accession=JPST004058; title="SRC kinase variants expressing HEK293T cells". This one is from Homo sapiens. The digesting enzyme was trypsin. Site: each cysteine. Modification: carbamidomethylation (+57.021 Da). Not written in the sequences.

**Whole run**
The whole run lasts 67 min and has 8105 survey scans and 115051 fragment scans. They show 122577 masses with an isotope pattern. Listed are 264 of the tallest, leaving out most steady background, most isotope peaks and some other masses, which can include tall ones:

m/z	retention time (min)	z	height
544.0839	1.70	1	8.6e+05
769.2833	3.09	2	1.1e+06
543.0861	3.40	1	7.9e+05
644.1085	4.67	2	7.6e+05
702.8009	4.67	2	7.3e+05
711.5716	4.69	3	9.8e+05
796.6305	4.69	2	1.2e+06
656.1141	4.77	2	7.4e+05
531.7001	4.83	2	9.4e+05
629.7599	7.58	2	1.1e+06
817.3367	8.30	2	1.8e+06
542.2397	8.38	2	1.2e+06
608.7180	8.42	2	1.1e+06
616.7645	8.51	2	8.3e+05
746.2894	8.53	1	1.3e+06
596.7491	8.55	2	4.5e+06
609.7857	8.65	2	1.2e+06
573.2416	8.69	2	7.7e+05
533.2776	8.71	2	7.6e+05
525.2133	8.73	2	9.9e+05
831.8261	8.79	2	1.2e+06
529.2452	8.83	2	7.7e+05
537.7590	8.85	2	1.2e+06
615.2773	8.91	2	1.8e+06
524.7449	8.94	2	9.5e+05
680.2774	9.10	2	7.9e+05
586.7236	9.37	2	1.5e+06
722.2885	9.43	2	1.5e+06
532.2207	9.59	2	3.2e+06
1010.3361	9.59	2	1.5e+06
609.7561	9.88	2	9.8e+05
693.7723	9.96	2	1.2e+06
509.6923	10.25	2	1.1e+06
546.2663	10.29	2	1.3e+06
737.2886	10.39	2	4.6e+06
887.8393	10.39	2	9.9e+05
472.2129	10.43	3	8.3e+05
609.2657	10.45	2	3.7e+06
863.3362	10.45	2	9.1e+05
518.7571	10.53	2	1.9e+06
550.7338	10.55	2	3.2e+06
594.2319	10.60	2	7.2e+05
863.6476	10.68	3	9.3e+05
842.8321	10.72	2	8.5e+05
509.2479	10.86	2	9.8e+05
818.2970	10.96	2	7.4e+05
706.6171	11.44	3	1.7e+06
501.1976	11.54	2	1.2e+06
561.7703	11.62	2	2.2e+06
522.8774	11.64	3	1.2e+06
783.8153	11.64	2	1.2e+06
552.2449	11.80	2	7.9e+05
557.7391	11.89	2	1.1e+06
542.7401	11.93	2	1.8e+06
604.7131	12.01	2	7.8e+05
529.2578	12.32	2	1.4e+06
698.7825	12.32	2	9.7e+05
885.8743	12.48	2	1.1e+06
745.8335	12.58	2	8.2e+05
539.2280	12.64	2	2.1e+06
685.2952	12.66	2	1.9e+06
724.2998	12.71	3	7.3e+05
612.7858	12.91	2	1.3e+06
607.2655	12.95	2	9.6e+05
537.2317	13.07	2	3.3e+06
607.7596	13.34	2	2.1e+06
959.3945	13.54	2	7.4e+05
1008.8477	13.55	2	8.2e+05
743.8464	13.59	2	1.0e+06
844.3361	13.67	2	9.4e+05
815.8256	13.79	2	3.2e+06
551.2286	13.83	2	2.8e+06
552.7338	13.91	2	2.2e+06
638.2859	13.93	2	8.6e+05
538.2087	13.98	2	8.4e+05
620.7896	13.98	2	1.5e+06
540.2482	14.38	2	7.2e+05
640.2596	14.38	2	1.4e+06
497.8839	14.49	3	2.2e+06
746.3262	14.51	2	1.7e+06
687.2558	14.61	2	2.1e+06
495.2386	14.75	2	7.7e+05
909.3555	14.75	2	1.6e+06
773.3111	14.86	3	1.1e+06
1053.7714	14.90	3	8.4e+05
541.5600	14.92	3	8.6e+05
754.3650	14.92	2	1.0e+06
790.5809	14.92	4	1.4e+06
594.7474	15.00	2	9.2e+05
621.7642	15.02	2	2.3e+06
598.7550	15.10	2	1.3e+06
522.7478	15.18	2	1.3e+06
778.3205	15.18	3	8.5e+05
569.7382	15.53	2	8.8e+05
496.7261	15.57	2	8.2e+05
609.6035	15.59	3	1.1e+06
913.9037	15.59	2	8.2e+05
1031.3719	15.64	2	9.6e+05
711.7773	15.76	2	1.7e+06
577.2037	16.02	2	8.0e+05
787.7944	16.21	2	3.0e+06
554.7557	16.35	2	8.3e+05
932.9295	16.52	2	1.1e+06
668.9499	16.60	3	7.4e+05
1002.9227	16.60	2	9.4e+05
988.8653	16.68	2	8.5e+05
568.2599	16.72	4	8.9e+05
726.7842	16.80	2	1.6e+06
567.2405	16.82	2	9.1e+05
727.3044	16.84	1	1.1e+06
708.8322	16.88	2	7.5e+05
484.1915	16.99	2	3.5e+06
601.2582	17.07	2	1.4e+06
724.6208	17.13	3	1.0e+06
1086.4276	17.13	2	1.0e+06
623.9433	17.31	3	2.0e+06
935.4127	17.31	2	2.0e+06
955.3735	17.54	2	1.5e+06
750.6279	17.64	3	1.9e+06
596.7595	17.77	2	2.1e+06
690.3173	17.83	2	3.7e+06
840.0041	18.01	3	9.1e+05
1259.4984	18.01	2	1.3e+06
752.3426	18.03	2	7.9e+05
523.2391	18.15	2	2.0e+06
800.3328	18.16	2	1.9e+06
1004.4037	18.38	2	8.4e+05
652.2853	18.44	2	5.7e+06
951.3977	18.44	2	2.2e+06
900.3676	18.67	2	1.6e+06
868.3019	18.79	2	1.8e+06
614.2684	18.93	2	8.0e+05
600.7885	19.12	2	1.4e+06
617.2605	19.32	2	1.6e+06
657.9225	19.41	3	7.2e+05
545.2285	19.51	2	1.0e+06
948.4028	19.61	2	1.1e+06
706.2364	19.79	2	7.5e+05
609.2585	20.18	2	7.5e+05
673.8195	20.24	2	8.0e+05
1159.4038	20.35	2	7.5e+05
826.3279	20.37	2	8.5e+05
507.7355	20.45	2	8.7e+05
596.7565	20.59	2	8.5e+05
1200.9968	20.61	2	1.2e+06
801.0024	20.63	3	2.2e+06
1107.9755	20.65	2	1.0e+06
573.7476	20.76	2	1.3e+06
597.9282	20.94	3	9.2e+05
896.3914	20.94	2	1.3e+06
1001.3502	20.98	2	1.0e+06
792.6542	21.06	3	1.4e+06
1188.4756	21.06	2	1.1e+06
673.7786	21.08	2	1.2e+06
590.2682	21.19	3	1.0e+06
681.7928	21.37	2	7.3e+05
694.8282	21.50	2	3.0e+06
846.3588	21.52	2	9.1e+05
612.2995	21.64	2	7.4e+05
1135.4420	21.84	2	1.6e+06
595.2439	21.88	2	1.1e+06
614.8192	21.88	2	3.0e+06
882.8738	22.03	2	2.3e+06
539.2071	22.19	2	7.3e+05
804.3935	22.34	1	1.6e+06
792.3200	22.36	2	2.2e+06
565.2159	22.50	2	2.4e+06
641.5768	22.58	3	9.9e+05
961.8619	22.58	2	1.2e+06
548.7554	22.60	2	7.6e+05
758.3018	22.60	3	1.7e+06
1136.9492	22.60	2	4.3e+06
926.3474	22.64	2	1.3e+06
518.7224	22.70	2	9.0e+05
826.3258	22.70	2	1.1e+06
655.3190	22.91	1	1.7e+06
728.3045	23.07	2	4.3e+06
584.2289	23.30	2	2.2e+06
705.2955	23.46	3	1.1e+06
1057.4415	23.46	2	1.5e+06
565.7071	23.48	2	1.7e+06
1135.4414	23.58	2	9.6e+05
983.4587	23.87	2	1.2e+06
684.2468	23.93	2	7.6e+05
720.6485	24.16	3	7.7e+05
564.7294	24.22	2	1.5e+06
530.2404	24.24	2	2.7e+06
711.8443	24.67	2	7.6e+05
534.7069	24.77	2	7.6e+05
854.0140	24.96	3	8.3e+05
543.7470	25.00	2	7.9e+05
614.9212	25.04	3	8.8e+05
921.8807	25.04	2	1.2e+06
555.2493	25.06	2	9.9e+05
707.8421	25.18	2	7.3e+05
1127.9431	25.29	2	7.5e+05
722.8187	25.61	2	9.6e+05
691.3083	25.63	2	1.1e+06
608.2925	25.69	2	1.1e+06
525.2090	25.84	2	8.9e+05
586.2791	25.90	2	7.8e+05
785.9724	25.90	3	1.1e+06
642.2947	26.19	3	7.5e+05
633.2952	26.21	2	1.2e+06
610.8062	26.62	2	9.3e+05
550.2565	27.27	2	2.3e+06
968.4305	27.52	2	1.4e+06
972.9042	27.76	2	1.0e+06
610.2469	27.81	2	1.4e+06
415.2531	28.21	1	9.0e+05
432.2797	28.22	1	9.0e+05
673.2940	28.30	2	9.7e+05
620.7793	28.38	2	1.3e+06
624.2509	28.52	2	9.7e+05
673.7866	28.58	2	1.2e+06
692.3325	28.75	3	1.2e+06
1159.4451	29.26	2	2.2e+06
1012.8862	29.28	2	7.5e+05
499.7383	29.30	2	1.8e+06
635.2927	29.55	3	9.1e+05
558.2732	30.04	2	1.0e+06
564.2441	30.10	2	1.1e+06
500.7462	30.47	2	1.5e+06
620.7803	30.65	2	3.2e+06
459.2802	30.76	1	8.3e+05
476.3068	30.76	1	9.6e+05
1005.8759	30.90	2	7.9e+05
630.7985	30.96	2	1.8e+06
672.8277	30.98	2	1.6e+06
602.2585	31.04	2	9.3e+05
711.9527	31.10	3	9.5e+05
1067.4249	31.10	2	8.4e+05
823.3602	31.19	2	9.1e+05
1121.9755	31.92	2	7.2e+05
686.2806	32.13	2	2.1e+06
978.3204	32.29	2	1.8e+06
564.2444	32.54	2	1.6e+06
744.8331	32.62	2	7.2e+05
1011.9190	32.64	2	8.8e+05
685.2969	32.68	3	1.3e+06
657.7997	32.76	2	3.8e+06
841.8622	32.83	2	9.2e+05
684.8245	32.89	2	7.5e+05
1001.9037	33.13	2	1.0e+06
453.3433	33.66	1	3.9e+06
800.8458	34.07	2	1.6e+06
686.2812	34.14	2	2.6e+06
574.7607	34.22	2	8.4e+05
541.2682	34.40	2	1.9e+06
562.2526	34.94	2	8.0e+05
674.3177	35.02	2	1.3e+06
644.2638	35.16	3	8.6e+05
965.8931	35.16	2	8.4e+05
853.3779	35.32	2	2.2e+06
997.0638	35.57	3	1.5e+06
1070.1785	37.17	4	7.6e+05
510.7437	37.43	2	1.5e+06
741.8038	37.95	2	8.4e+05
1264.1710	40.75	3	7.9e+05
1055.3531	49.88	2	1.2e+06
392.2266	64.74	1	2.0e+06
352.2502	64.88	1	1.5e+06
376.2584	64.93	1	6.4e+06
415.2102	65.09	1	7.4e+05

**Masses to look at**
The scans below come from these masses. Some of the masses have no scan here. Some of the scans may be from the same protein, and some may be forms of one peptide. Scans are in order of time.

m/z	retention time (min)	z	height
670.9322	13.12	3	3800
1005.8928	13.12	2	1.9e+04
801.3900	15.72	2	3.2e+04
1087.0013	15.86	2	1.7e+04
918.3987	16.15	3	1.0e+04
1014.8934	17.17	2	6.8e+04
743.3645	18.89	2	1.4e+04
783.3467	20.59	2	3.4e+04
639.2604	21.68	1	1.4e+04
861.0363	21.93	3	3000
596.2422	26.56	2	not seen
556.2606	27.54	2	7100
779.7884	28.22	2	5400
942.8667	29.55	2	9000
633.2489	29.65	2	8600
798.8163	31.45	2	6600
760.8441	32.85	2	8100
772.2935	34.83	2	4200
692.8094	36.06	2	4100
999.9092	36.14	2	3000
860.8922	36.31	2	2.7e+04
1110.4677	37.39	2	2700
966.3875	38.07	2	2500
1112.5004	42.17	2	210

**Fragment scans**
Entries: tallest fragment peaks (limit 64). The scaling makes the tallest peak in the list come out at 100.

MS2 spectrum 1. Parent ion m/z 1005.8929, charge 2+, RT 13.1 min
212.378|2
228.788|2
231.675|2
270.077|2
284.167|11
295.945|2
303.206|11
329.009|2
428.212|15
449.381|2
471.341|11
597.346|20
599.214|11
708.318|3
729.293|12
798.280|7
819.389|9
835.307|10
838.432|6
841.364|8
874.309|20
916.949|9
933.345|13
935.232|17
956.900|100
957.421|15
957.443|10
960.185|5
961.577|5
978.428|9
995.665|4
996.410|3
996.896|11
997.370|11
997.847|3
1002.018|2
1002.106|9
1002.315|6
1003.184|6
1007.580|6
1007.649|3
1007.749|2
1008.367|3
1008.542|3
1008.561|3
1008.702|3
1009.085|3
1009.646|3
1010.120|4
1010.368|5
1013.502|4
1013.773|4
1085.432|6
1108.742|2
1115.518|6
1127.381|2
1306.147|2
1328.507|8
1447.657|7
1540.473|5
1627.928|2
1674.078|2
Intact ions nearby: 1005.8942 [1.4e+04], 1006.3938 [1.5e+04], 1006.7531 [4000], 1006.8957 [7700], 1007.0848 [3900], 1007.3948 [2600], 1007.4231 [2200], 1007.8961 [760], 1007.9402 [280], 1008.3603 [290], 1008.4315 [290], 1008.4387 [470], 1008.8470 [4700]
Fragment ions: 597.346 (y6-H3PO4), 729.293 (y13^2+), 798.280 (b7), 819.389 (y8-H2O), 956.900 (p-H3PO4^2+), 996.896 (p-H2O^2+), 997.370 (p-NH3^2+), 1115.518 (y11-H3PO4), 1328.507 (y12), 1540.473 (b14)
Sequence: SYESSEDCSEAAGS[+79.9663]PARK
Probability correct: 0.90
Could also be: none in contention
Source protein: RNA demethylase ALKBH5 (ALKBH5, Q6P6C2)

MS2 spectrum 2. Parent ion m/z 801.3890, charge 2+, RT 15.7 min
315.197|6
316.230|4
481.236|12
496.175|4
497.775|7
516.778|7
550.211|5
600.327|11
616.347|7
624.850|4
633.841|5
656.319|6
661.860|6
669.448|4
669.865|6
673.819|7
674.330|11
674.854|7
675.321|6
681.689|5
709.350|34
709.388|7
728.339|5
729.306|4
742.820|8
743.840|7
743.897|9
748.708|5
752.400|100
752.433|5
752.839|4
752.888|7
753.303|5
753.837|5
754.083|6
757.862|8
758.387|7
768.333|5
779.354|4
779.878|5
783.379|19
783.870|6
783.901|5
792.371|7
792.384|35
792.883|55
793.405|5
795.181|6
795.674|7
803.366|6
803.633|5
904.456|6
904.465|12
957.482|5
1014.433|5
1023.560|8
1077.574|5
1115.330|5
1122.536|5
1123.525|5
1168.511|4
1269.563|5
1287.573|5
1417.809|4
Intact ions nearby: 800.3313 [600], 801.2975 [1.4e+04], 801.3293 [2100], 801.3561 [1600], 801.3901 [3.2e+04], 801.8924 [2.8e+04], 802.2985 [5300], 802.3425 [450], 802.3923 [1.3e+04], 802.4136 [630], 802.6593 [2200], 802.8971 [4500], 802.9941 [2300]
Fragment ions: 315.197 (y3), 481.236 (b6), 600.327 (y6), 624.850 (y13-H3PO4^2+), 673.819 (y13^2+), 709.350 (y14^2+), 728.339 (b15^2+), 752.400 (p-H3PO4^2+), 757.862 (y15^2+), 792.384 (p-H2O^2+), 792.883 (p-NH3^2+), 904.465 (b10-H3PO4), 1023.560 (y10-H3PO4), 1168.511 (b12-H2O), 1269.563 (b13-H2O), 1287.573 (b13)
Sequence: SPAPGAPTRS[+79.9663]PSTPAK
Probability correct: 0.75
Could also be: SPAPGAPT[+79.9663]RSPSTPAK (0.10)
The doubt is over which residue is modified.
Source protein: Myb-binding protein 1A (MYBBP1A, Q9BQG0)

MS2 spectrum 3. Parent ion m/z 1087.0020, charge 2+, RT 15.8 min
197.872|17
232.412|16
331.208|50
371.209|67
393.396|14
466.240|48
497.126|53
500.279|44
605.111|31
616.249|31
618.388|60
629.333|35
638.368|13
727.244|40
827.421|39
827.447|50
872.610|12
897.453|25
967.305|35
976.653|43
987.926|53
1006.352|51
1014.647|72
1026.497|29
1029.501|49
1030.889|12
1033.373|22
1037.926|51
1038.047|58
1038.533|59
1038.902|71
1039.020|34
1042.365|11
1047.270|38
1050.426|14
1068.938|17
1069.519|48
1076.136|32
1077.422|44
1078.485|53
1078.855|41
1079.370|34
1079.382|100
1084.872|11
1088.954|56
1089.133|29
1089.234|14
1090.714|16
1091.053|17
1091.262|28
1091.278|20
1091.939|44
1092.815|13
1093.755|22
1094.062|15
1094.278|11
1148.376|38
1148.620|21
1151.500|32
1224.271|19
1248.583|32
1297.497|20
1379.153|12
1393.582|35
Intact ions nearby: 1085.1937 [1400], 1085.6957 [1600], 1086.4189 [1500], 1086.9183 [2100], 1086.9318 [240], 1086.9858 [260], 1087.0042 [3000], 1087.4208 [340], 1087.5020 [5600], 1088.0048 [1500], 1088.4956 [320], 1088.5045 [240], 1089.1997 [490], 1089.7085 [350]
Fragment ions: 371.209 (b3), 500.279 (y5), 629.333 (y6), 827.421 (y8), 1078.485 (p-NH3^2+), 1248.583 (b13-H3PO4)
Sequence: NQKPS[+79.9663]QVN[+0.9840]GAPGSPTEPAGQK
Probability correct: 0.35
Could also be: none in contention
Source protein: Myb-binding protein 1A (MYBBP1A, Q9BQG0), if the peptide is right

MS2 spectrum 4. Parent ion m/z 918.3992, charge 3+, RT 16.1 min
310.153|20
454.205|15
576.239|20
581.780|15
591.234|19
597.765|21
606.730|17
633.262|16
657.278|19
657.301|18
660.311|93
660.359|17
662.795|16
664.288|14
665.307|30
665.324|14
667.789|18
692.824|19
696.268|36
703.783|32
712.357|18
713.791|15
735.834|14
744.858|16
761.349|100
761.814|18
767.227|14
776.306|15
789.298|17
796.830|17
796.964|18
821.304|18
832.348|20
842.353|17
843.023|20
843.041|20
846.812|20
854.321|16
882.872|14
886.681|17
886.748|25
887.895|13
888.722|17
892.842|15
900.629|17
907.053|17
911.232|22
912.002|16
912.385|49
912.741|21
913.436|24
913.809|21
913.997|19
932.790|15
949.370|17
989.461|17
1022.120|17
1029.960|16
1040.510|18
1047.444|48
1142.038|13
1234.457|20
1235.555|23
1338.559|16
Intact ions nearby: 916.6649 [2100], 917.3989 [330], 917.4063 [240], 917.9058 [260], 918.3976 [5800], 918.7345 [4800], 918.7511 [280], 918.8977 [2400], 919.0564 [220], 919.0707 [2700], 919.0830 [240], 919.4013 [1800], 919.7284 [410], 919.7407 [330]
Fragment ions: 576.239 (b10^2+), 660.311 (y6), 665.307 (y14^2+), 696.268 (b5), 703.783 (b13-H2O^2+), 735.834 (y16-NH3^2+), 796.830 (b15^2+), 832.348 (b16^2+), 882.872 (b17^2+), 912.385 (p-H2O^3+), 1047.444 (b21^2+)
Sequence: RKS[+79.9663]EDGTPAEDGTPAATGGSQPPSM[+15.9949]GR
Probability correct: 0.45
Could also be: RKSEDGT[+79.9663]PAEDGTPAATGGSQPPSM[+15.9949]GR (0.35); RKSEDGTPAEDGT[+79.9663]PAATGGSQPPSM[+15.9949]GR (0.05)
The doubt is over which residue is modified.
Source protein: Myb-binding protein 1A (MYBBP1A, Q9BQG0)

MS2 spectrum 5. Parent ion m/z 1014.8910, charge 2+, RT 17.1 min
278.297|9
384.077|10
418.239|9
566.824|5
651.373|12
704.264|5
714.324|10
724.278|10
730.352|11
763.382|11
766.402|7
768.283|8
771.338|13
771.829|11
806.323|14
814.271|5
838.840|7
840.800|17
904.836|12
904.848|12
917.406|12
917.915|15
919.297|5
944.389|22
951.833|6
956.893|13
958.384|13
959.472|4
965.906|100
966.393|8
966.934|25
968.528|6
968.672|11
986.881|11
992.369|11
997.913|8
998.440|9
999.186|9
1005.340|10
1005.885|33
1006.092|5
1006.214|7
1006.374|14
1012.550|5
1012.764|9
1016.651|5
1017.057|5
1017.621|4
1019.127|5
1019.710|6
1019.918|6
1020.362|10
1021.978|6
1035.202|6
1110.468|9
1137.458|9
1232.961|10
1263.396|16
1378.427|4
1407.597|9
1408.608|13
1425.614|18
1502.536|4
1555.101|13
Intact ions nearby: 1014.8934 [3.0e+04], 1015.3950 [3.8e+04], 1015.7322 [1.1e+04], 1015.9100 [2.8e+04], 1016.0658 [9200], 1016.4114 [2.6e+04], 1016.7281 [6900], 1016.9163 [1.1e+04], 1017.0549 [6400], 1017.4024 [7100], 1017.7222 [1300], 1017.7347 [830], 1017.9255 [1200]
Fragment ions: 651.373 (y6), 766.402 (y7), 904.836 (b15-NH3^2+), 919.297 (b8), 965.906 (p-H3PO4^2+), 1005.885 (p-H2O^2+), 1006.374 (p-NH3^2+), 1110.468 (y9), 1263.396 (b10), 1378.427 (b11), 1407.597 (y12-H2O), 1408.608 (y12-NH3), 1425.614 (y12)
Sequence: GY[+79.9663]TSDSEVY[+79.9663]TDHGRPGK
Probability correct: 0.35
Could also be: GYTS[+79.9663]DSEVY[+79.9663]TDHGRPGK (0.25); GYT[+79.9663]SDSEVY[+79.9663]TDHGRPGK (0.20)
The doubt is over which residue is modified.
Source protein: Golgi-specific brefeldin A-resistance guanine nucleotide exchange factor 1 (GBF1, Q92538), if the peptide is right

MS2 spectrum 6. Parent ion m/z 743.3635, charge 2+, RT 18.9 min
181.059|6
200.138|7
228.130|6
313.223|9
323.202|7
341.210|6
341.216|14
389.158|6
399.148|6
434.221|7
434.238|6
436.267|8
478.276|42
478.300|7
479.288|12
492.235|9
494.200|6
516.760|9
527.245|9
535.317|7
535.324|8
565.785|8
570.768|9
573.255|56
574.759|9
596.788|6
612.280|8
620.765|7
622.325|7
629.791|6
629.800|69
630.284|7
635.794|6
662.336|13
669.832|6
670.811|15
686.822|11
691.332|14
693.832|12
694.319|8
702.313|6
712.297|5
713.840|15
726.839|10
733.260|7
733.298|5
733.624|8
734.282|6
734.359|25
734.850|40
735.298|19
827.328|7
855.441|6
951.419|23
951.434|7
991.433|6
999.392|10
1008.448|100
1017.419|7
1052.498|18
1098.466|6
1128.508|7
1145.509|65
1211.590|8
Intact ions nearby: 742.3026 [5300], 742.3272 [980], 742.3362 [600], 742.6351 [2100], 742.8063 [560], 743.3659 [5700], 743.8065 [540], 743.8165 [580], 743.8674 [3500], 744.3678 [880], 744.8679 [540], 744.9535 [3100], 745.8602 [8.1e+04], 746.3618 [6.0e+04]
Fragment ions: 200.138 (a2), 228.130 (b2), 313.223 (a3), 323.202 (b3-H2O), 341.216 (b3), 434.221 (y4), 478.276 (b4), 573.255 (y11^2+), 596.788 (b12-H2O^2+), 622.325 (b6), 629.800 (y12^2+), 662.336 (y6), 734.359 (p-H2O^2+), 734.850 (p-NH3^2+), 951.434 (y9), 991.433 (y10-NH3), 1008.448 (y10), 1052.498 (b10), 1145.509 (y11)
Sequence: NIIHGSDSVESAEK
Probability correct: 0.99
Could also be: none in contention
Source protein: Nucleoside diphosphate kinase A (NME1, P15531)

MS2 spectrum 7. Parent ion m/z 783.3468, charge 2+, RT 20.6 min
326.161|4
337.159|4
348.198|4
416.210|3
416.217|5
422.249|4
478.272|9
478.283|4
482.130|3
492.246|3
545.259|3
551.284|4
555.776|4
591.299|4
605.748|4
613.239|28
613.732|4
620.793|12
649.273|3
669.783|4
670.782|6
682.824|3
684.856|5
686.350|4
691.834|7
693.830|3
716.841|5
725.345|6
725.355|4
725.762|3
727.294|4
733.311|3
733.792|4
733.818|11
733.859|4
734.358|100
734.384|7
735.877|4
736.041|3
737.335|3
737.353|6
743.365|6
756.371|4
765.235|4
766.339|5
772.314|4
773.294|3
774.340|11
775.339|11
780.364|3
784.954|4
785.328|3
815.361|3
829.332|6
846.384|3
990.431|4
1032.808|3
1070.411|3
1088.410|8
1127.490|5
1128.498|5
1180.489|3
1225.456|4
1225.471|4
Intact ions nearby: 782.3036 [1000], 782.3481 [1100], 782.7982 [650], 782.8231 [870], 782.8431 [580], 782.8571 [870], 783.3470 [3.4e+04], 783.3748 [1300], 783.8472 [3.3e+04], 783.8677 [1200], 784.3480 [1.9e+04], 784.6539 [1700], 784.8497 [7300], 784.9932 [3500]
Compared with scan 6, the neutral mass is about 79.97 Da heavier. Shared peaks include that scan's b4. Moved by the same mass, divided by the ion's charge: that scan's y10 to 1088.410, y11 to 1225.471, y11^2+ to 613.239, y12^2+ to 669.783.
Fragment ions: 416.217 (y4-H3PO4), 478.272 (b4), 545.259 (y5-H3PO4), 613.239 (y11^2+), 620.793 (y12-H3PO4^2+), 669.783 (y12^2+), 734.358 (p-H3PO4^2+), 737.353 (b7), 774.340 (p-H2O^2+), 829.332 (y7), 846.384 (y8-H3PO4), 990.431 (y10-H3PO4), 1070.411 (y10-H2O), 1088.410 (y10), 1127.490 (y11-H3PO4), 1128.498 (y11-H3PO4 isotope), 1225.471 (y11)
Sequence: NIIHGSDSVES[+79.9663]AEK
Probability correct: 0.85
Could also be: NIIHGSDS[+79.9663]VESAEK (0.15)
The doubt is over which residue is modified.
Source protein: Nucleoside diphosphate kinase A (NME1, P15531)

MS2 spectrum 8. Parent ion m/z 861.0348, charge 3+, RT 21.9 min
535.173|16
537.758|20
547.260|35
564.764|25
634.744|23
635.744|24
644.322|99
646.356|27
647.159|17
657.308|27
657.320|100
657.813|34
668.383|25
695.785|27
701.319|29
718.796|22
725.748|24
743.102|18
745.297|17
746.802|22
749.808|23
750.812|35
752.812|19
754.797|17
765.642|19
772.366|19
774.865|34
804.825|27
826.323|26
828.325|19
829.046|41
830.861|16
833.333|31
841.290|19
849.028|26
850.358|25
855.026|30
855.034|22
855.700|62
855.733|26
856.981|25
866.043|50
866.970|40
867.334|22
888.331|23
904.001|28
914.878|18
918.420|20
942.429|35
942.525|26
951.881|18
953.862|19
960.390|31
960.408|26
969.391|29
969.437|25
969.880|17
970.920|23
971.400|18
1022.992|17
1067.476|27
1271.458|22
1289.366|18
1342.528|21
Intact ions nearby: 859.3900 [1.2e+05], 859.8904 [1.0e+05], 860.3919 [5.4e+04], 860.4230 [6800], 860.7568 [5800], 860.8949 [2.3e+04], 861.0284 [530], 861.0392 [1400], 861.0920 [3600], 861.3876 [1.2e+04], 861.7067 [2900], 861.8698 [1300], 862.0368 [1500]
Fragment ions: 537.758 (y11^2+), 547.260 (y5), 564.764 (y12-NH3^2+), 634.744 (b12^2+), 644.322 (y6), 657.320 (y14^2+), 718.796 (b14^2+), 745.297 (b15-H2O^2+), 772.366 (y7), 804.825 (b16^2+), 833.333 (b17^2+), 855.034 (p-H2O^3+), 942.429 (y20^2+), 960.390 (b20-H2O^2+), 969.391 (b20^2+)
Sequence: KSEDGT[+79.9663]PAEDGTPAATGGSQPPSMGR
Probability correct: 0.45
Could also be: KS[+79.9663]EDGTPAEDGTPAATGGSQPPSMGR (0.45)
The doubt is over which residue is modified.
Source protein: Myb-binding protein 1A (MYBBP1A, Q9BQG0)

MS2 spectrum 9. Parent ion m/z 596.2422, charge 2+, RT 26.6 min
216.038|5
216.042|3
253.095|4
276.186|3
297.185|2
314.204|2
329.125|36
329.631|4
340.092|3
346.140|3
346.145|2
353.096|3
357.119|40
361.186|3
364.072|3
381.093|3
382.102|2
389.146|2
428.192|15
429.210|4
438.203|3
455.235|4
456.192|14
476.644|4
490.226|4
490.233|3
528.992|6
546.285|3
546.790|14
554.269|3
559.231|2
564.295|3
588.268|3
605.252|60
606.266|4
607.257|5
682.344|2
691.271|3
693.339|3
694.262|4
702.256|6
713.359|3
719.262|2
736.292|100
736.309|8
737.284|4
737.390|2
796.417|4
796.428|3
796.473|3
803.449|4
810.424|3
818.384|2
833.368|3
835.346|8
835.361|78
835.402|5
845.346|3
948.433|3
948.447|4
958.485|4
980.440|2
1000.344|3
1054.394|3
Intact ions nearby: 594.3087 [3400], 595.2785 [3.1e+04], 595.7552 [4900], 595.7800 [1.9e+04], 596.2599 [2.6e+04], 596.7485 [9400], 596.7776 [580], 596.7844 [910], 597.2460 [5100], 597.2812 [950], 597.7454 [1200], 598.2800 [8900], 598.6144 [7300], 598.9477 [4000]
Fragment ions: 216.042 (a1), 329.125 (a2), 346.145 (VMD internal), 357.119 (b2), 361.186 (y3), 428.192 (a3), 456.192 (b3), 490.226 (y4), 605.252 (y5), 702.256 (b5), 719.262 (y6-NH3), 736.292 (y6), 835.361 (y7), 948.447 (y8)
Sequence: Y[+79.9663]LVMDEADR
Probability correct: 0.99
Could also be: none in contention
Source protein: Probable ATP-dependent RNA helicase DDX47 (DDX47, Q9H0S4)

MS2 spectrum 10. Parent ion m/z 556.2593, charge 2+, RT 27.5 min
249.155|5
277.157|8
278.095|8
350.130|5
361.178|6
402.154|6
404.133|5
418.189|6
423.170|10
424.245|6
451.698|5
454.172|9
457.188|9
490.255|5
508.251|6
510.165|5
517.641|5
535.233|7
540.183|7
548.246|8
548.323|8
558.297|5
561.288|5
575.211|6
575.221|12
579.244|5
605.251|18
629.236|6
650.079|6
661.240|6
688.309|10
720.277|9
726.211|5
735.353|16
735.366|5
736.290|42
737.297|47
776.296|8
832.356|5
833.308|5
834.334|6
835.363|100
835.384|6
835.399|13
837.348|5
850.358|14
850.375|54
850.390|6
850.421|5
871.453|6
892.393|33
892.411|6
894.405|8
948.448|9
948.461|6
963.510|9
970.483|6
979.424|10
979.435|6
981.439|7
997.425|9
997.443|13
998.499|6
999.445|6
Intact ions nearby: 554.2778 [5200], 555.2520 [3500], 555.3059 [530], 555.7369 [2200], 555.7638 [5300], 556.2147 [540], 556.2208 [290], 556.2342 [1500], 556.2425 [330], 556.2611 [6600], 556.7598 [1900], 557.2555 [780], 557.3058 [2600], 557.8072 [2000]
Against scan 9, this peptide measures about 79.97 Da lighter. Shared peaks include scan 9's y3, y5, y6, y7 and y8. Moved by the same mass: that scan's b2 to 277.157.
Fragment ions: 249.155 (a2), 277.157 (b2), 361.178 (y3), 418.189 (y7^2+), 605.251 (y5), 736.290 (y6), 835.363 (y7), 948.448 (y8)
Sequence: YLVMDEADR
Probability correct: 0.99
Could also be: none in contention
Source protein: Probable ATP-dependent RNA helicase DDX47 (DDX47, Q9H0S4)

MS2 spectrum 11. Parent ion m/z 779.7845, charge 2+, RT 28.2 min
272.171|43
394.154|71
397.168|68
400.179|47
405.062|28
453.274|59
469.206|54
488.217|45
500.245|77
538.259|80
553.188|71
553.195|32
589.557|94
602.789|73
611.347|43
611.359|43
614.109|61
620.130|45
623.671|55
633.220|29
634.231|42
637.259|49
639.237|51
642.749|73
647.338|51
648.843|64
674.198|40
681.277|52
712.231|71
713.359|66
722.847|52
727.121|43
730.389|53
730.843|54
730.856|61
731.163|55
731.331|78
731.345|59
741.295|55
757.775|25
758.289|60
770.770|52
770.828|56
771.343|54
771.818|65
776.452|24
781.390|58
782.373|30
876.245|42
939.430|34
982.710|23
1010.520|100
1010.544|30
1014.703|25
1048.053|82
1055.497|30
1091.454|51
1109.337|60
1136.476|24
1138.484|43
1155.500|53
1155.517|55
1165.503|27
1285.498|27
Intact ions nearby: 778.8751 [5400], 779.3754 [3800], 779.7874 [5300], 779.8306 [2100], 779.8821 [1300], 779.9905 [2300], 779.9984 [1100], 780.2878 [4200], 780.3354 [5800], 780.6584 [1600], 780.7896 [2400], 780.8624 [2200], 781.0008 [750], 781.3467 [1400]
Fragment ions: 620.130 (b4), 647.338 (y5-NH3), 770.770 (p-H2O^2+), 939.430 (y7), 1138.484 (y9-NH3), 1155.500 (y9)
Sequence: Y[+79.9663]CTDCDEIQFK
Probability correct: 0.40
Could also be: YCT[+79.9663]DCDEIQFK (0.15)
The doubt is over which residue is modified.
Source protein: E3 SUMO-protein ligase PIAS1 (PIAS1, O75925), if the peptide is right

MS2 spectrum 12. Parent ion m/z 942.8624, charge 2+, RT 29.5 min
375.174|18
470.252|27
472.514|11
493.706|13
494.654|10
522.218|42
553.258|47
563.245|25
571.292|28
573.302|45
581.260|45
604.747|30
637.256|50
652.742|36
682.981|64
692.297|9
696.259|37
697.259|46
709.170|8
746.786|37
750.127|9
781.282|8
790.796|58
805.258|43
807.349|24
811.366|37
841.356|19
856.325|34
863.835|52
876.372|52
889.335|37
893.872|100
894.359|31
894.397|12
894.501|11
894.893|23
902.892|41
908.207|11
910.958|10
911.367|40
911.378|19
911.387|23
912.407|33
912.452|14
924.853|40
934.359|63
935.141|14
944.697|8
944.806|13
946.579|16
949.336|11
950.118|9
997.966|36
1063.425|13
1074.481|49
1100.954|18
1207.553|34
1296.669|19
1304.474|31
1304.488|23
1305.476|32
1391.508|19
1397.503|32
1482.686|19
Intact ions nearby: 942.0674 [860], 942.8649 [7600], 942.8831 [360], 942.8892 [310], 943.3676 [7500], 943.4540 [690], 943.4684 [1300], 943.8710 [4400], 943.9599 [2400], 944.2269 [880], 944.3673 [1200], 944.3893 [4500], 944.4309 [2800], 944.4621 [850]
Fragment ions: 470.252 (y3), 563.245 (b6-H2O), 571.292 (y4), 581.260 (b6), 652.742 (y9^2+), 696.259 (y10^2+), 746.786 (y11^2+), 781.282 (y12-H2O^2+), 807.349 (b8), 863.835 (y13^2+), 876.372 (b9-H3PO4), 893.872 (p-H3PO4^2+), 894.359 (y6-NH3), 911.378 (y6), 934.359 (p-NH3^2+), 1304.474 (y9), 1305.476 (y9 isotope), 1391.508 (y10)
Sequence: TGFSTSPES[+79.9663]PY[+79.9663]THWK
Probability correct: 0.90
Could also be: TGFSTSPES[+79.9663]PYT[+79.9663]HWK (0.05)
The doubt is over which residue is modified.
Source protein: Protein arginine N-methyltransferase 1 (PRMT1, Q99873)

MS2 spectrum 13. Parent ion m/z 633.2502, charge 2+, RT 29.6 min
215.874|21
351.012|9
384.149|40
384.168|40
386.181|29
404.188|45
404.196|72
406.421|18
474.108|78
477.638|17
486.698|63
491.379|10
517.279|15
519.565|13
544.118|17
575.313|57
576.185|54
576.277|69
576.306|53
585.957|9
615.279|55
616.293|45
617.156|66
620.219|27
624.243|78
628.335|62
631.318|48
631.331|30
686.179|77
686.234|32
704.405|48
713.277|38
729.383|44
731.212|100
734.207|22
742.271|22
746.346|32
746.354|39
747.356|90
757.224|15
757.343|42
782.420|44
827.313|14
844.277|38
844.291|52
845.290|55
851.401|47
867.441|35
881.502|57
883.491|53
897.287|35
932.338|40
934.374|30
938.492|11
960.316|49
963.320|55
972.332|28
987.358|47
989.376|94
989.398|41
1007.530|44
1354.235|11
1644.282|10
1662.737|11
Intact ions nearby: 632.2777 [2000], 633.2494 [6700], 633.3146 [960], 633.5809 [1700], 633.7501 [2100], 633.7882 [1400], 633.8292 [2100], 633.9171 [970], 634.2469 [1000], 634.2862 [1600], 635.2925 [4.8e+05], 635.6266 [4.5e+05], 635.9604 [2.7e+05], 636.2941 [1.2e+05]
Fragment ions: 386.181 (y3-H2O), 404.196 (y3), 517.279 (y4), 617.156 (b4-H2O), 624.243 (p-H2O^2+), 631.318 (y5), 731.212 (b5-H2O), 746.346 (y6), 844.291 (b6-H2O), 845.290 (b6-H2O isotope), 989.376 (y7)
Sequence: EFY[+79.9663]DNLCPK
Probability correct: 0.99
Could also be: none in contention
Source protein: Active breakpoint cluster region-related protein (ABR, Q12979)

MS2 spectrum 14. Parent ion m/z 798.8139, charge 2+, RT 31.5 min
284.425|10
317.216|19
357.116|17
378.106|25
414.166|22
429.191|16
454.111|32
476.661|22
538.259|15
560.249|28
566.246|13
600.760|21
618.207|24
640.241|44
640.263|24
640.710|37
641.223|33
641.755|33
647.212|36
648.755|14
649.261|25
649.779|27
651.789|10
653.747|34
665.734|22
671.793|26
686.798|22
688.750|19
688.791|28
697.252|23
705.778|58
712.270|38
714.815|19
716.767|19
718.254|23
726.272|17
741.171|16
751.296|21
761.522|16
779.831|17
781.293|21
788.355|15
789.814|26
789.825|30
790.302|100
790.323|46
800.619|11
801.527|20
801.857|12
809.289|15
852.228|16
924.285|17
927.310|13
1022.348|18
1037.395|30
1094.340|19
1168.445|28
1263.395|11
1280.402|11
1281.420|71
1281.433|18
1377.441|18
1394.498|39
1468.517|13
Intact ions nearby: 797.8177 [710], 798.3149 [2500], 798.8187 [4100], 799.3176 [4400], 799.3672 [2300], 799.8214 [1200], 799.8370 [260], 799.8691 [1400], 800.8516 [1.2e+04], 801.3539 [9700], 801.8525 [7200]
Fragment ions: 317.216 (y3), 429.191 (b3), 560.249 (y4), 566.246 (b4), 640.241 (y9-NH3^2+), 640.710 (b8^2+), 648.755 (y9^2+), 688.750 (b9-NH3^2+), 697.252 (b9^2+), 705.778 (y10^2+), 716.767 (b10-H2O^2+), 788.355 (y6), 789.814 (p-H2O^2+), 790.302 (p-NH3^2+), 809.289 (b5), 924.285 (b6), 1037.395 (b7), 1168.445 (y8), 1263.395 (b8-NH3), 1280.402 (b8)
Sequence: WNQHY[+79.9663]DLY[+79.9663]IGK
Probability correct: 0.90
Could also be: none in contention
Source protein: E3 ubiquitin-protein ligase SMURF2 (SMURF2, Q9HAU4)

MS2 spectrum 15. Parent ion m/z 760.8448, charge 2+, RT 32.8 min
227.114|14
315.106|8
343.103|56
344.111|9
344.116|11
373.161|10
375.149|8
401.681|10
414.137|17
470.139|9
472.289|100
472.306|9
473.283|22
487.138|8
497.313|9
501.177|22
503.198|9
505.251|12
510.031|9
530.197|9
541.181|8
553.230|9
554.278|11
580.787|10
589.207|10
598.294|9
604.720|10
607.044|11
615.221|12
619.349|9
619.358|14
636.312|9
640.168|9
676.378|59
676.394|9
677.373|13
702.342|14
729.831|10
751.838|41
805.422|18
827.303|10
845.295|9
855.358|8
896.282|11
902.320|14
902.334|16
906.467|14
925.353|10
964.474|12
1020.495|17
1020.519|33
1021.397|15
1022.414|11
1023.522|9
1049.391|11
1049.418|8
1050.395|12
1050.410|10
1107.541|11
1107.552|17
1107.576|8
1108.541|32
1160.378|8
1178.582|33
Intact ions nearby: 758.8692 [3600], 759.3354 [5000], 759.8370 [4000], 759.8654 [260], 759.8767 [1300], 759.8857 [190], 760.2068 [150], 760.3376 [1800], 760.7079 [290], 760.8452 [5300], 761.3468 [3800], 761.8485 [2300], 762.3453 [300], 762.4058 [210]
Fragment ions: 315.106 (a2), 343.103 (b2), 414.137 (b3), 472.289 (y4), 501.177 (b4), 554.278 (y11^2+), 580.787 (y12-H2O^2+), 615.221 (b6), 619.358 (y5), 676.378 (y6), 751.838 (p-H2O^2+), 805.422 (y7), 827.303 (b8-H2O), 845.295 (b8), 902.334 (b9), 906.467 (y8), 1020.519 (y10), 1049.391 (b10), 1050.395 (b10 isotope), 1107.541 (y11), 1178.582 (y12)
Sequence: VY[+79.9663]ASGGTEGFPLSR
Probability correct: 0.98
Could also be: none in contention
Source protein: AP-4 complex accessory subunit RUSC1 (RUSC1, Q9BVN2)

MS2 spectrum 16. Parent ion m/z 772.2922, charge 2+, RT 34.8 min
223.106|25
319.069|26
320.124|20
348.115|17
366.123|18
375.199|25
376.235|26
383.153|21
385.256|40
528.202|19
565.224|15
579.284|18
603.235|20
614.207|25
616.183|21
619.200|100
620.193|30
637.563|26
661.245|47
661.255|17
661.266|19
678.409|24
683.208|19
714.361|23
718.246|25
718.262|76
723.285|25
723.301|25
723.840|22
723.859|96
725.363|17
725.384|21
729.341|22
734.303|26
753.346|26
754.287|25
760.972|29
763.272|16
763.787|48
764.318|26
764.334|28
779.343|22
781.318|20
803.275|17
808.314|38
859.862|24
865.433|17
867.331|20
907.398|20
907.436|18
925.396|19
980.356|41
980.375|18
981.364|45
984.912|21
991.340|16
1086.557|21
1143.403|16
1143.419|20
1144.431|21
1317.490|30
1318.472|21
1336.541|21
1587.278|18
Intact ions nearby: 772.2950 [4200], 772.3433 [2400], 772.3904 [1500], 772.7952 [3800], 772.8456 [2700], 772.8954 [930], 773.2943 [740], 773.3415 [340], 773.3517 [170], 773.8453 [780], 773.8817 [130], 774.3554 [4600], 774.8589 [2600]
Fragment ions: 319.069 (y2), 383.153 (b4-H2O), 619.200 (y4), 661.245 (b6-H2O), 718.262 (y5), 723.301 (p-H3PO4^2+), 763.787 (p-NH3^2+), 808.314 (b7-H2O), 925.396 (b8), 980.356 (y7), 981.364 (y7 isotope), 1143.419 (y8), 1144.431 (y8 isotope), 1317.490 (y10)
Sequence: EPSSYDFVYHY[+79.9663]G
Probability correct: 0.55
Could also be: EPSSYDFVY[+79.9663]HYG (0.45)
The doubt is over which residue is modified.
Source protein: Engulfment and cell motility protein 2 (ELMO2, Q96JJ3)

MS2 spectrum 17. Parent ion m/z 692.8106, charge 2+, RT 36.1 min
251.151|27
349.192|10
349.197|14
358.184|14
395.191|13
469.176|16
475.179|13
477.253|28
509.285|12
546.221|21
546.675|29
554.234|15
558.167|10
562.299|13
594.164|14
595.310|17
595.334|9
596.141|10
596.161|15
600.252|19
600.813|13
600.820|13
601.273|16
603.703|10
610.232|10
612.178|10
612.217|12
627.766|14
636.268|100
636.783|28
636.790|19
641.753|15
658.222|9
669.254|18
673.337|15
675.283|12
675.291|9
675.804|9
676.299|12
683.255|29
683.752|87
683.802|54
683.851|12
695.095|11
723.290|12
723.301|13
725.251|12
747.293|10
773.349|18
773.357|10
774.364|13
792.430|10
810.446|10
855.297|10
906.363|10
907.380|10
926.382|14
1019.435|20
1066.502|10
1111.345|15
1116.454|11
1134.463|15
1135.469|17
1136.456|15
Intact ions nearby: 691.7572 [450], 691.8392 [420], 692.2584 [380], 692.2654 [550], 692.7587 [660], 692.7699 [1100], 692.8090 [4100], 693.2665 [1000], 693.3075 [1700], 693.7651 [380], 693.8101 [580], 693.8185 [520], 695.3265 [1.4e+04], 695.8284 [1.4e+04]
Fragment ions: 251.151 (b2), 349.192 (y3), 477.253 (y4), 554.234 (b8^2+), 627.766 (y9-NH3^2+), 636.268 (y9^2+), 683.802 (p-H2O^2+), 906.363 (y6), 1019.435 (y7), 1116.454 (y8-H2O), 1134.463 (y8), 1135.469 (y8 isotope)
Sequence: LHDLY[+79.9663]WQAMK
Probability correct: 0.99
Could also be: none in contention
Source protein: Myb-binding protein 1A (MYBBP1A, Q9BQG0)

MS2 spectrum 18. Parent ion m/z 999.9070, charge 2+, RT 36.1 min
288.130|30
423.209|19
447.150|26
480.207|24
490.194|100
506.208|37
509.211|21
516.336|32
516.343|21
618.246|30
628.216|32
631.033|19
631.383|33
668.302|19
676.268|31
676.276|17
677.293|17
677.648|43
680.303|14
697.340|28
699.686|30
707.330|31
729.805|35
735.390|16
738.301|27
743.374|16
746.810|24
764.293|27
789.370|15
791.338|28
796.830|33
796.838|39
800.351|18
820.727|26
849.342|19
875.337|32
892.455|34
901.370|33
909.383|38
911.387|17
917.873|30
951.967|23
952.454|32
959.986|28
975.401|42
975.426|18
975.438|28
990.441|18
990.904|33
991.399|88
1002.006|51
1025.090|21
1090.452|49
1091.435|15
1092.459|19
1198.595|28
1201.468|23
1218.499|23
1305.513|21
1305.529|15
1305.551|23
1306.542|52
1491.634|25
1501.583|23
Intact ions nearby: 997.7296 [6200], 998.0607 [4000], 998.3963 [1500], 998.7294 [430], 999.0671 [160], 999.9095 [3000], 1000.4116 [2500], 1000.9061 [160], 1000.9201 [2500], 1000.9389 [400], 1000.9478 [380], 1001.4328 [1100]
Fragment ions: 490.194 (b4-H2O), 676.276 (b5-H2O), 764.293 (b6-NH3), 796.838 (y12^2+), 909.383 (b7), 975.426 (y7), 990.904 (p-H2O^2+), 991.399 (p-NH3^2+), 1090.452 (y8), 1201.468 (y9-NH3), 1218.499 (y9), 1305.529 (y10), 1491.634 (y11)
Sequence: ENYTWSQDY[+79.9663]TDLEVR
Probability correct: 0.90
Could also be: none in contention
Source protein: NudC domain-containing protein 3 (NUDCD3, Q8IVD9)

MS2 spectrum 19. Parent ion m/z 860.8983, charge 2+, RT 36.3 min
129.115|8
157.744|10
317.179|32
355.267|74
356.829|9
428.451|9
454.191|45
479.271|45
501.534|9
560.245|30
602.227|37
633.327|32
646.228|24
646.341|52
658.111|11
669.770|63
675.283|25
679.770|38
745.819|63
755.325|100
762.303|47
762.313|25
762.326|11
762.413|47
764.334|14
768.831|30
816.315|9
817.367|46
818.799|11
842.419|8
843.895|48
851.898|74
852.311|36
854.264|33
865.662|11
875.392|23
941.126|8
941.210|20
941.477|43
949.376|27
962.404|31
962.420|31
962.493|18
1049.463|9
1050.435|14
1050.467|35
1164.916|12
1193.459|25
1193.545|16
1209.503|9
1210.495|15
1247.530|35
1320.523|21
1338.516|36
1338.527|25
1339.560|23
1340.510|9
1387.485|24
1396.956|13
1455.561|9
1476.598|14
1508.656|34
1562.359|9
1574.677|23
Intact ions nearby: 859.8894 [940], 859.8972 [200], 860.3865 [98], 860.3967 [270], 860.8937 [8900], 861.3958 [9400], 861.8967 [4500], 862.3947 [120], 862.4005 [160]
Fragment ions: 560.245 (y4), 669.770 (y11^2+), 675.283 (y5), 745.819 (y13-H2O^2+), 762.303 (y6), 851.898 (p-H2O^2+), 875.392 (y7), 941.477 (b9-H2O), 962.420 (y8), 1049.463 (y9), 1209.503 (y10), 1320.523 (y11-H2O), 1338.527 (y11), 1508.656 (y13), 1574.677 (b14)
Sequence: VIGIECSSISDY[+79.9663]AVK
Probability correct: 0.99
Could also be: none in contention
Source protein: Protein arginine N-methyltransferase 1 (PRMT1, Q99873)

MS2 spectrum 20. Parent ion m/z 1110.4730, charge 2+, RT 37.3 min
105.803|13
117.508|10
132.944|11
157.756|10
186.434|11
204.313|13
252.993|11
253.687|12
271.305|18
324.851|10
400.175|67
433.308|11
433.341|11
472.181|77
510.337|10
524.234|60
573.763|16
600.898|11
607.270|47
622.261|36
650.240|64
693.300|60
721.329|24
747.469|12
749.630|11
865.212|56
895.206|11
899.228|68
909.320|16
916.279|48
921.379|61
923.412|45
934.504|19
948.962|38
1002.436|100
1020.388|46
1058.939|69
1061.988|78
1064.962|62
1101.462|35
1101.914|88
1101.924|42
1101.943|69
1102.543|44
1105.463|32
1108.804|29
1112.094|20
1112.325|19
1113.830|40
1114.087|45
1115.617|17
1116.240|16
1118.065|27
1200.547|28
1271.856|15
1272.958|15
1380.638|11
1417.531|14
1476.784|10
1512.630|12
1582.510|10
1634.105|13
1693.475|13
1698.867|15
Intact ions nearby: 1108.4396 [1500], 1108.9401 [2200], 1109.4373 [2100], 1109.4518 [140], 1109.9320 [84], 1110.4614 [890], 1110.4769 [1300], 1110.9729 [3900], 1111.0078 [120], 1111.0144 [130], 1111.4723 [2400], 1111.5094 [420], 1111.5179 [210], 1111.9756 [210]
Fragment ions: 524.234 (b5), 607.270 (b6-H2O), 622.261 (y4), 721.329 (y5), 1002.436 (y8), 1020.388 (b9), 1101.462 (p-H2O^2+), 1101.943 (p-NH3^2+), 1200.547 (y10)
Sequence: [-17.0265]-QPSVETLDS[+79.9663]PTGSHVEWCK
Probability correct: 0.55
Could also be: [-17.0265]-QPSVET[+79.9663]LDSPTGSHVEWCK (0.30)
The doubt is over which residue is modified.
Source protein: Phosphatidylinositol-3-phosphate phosphatase MTMR1 (MTMR1, Q13613)

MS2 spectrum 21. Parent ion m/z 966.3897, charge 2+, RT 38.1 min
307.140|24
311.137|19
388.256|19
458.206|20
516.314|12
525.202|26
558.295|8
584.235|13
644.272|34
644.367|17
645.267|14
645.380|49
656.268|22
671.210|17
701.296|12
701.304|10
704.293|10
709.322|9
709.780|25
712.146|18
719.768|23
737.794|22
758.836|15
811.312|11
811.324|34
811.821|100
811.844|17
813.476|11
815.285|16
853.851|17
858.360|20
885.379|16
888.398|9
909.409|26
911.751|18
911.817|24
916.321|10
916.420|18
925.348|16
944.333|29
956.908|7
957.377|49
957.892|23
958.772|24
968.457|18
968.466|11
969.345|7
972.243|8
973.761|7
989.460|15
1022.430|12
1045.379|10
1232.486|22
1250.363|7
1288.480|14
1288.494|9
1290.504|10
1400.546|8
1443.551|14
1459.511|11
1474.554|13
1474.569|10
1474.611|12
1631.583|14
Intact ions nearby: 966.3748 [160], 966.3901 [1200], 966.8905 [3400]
Fragment ions: 311.137 (b2), 388.256 (y3), 458.206 (b3), 516.314 (y4), 644.272 (b5), 644.367 (y6), 701.296 (b6), 737.794 (y12^2+), 811.324 (y13^2+), 944.333 (b7), 957.377 (p-H2O^2+), 957.892 (p-NH3^2+), 1045.379 (b8), 1288.494 (y10), 1474.569 (y12)
Sequence: YFFGEGY[+79.9663]TY[+79.9663]GAQLQK
Probability correct: 0.95
Could also be: none in contention
Source protein: RNA demethylase ALKBH5 (ALKBH5, Q6P6C2)

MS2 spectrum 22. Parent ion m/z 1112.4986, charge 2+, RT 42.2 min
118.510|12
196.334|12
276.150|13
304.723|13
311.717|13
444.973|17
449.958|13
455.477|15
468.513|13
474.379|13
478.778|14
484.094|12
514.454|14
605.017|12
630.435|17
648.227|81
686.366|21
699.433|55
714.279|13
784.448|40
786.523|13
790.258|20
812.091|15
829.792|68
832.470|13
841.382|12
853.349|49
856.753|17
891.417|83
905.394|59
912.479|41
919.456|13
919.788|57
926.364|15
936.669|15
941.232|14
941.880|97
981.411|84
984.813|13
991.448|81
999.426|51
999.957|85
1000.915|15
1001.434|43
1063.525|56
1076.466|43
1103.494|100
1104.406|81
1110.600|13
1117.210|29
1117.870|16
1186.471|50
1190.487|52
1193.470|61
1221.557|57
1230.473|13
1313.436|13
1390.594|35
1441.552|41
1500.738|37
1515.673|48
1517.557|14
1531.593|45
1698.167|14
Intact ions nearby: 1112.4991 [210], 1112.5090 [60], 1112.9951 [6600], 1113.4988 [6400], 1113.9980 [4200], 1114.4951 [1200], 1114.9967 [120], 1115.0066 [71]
Fragment ions: 853.349 (y7), 912.479 (b8), 941.880 (y17-H2O^2+), 981.411 (y9), 999.426 (y18^2+), 1063.525 (p-H3PO4^2+), 1103.494 (p-H2O^2+), 1441.552 (y13), 1515.673 (b15)
Sequence: LLPSVWSESEDGAGSPPPY[+79.9663]R
Probability correct: 0.90
Could also be: none in contention
Source protein: Methyl-CpG-binding domain protein 1 (MBD1, Q9UIS9)

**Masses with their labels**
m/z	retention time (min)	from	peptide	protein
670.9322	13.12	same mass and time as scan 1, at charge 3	SYESSEDCSEAAGS[+79.9663]PARK	ALKBH5
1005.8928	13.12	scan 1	SYESSEDCSEAAGS[+79.9663]PARK	ALKBH5
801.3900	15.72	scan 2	SPAPGAPTRS[+79.9663]PSTPAK (site uncertain)	MYBBP1A
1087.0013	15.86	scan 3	NQKPS[+79.9663]QVN[+0.9840]GAPGSPTEPAGQK (only a guess)	MYBBP1A, if the peptide is right
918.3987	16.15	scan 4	RKS[+79.9663]EDGTPAEDGTPAATGGSQPPSM[+15.9949]GR (site uncertain)	MYBBP1A
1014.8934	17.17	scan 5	GY[+79.9663]TSDSEVY[+79.9663]TDHGRPGK (only a guess)	GBF1, if the peptide is right
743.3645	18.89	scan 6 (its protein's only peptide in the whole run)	NIIHGSDSVESAEK	NME1 (rests on one peptide)
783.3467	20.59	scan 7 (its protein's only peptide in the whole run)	NIIHGSDSVES[+79.9663]AEK (site uncertain)	NME1 (rests on one peptide)
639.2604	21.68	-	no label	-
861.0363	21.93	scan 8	KSEDGT[+79.9663]PAEDGTPAATGGSQPPSMGR (site uncertain)	MYBBP1A
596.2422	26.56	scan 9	Y[+79.9663]LVMDEADR	DDX47
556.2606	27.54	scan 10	YLVMDEADR	DDX47
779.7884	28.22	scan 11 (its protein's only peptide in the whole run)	Y[+79.9663]CTDCDEIQFK (only a guess)	PIAS1, if the peptide is right (rests on one peptide)
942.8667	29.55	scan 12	TGFSTSPES[+79.9663]PY[+79.9663]THWK (site uncertain)	PRMT1
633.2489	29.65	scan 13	EFY[+79.9663]DNLCPK	ABR
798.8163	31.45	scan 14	WNQHY[+79.9663]DLY[+79.9663]IGK	SMURF2
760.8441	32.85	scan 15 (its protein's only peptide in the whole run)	VY[+79.9663]ASGGTEGFPLSR	RUSC1 (rests on one peptide)
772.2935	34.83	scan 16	EPSSYDFVYHY[+79.9663]G (site uncertain)	ELMO2
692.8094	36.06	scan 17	LHDLY[+79.9663]WQAMK	MYBBP1A
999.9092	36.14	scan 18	ENYTWSQDY[+79.9663]TDLEVR	NUDCD3
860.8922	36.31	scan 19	VIGIECSSISDY[+79.9663]AVK	PRMT1
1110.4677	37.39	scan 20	[-17.0265]-QPSVETLDS[+79.9663]PTGSHVEWCK (site uncertain)	MTMR1
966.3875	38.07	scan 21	YFFGEGY[+79.9663]TY[+79.9663]GAQLQK	ALKBH5
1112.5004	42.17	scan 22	LLPSVWSESEDGAGSPPPY[+79.9663]R	MBD1

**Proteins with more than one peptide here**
- Scans 1 and 21: 2 peptides of RNA demethylase ALKBH5 (ALKBH5, Q6P6C2). These scans cover residues 133-147 and 371-388 of its 394 residues.
- Scans 2, 4, 8 and 17: 4 peptides of Myb-binding protein 1A (MYBBP1A, Q9BQG0). These scans cover residues 1131-1140, 1184-1210 and 1232-1247 of its 1328 residues. Scan 3 may belong here too.
- Scans 12 and 19: 2 peptides of Protein arginine N-methyltransferase 1 (PRMT1, Q99873). These scans cover residues 114-128 and 299-313 of its 371 residues.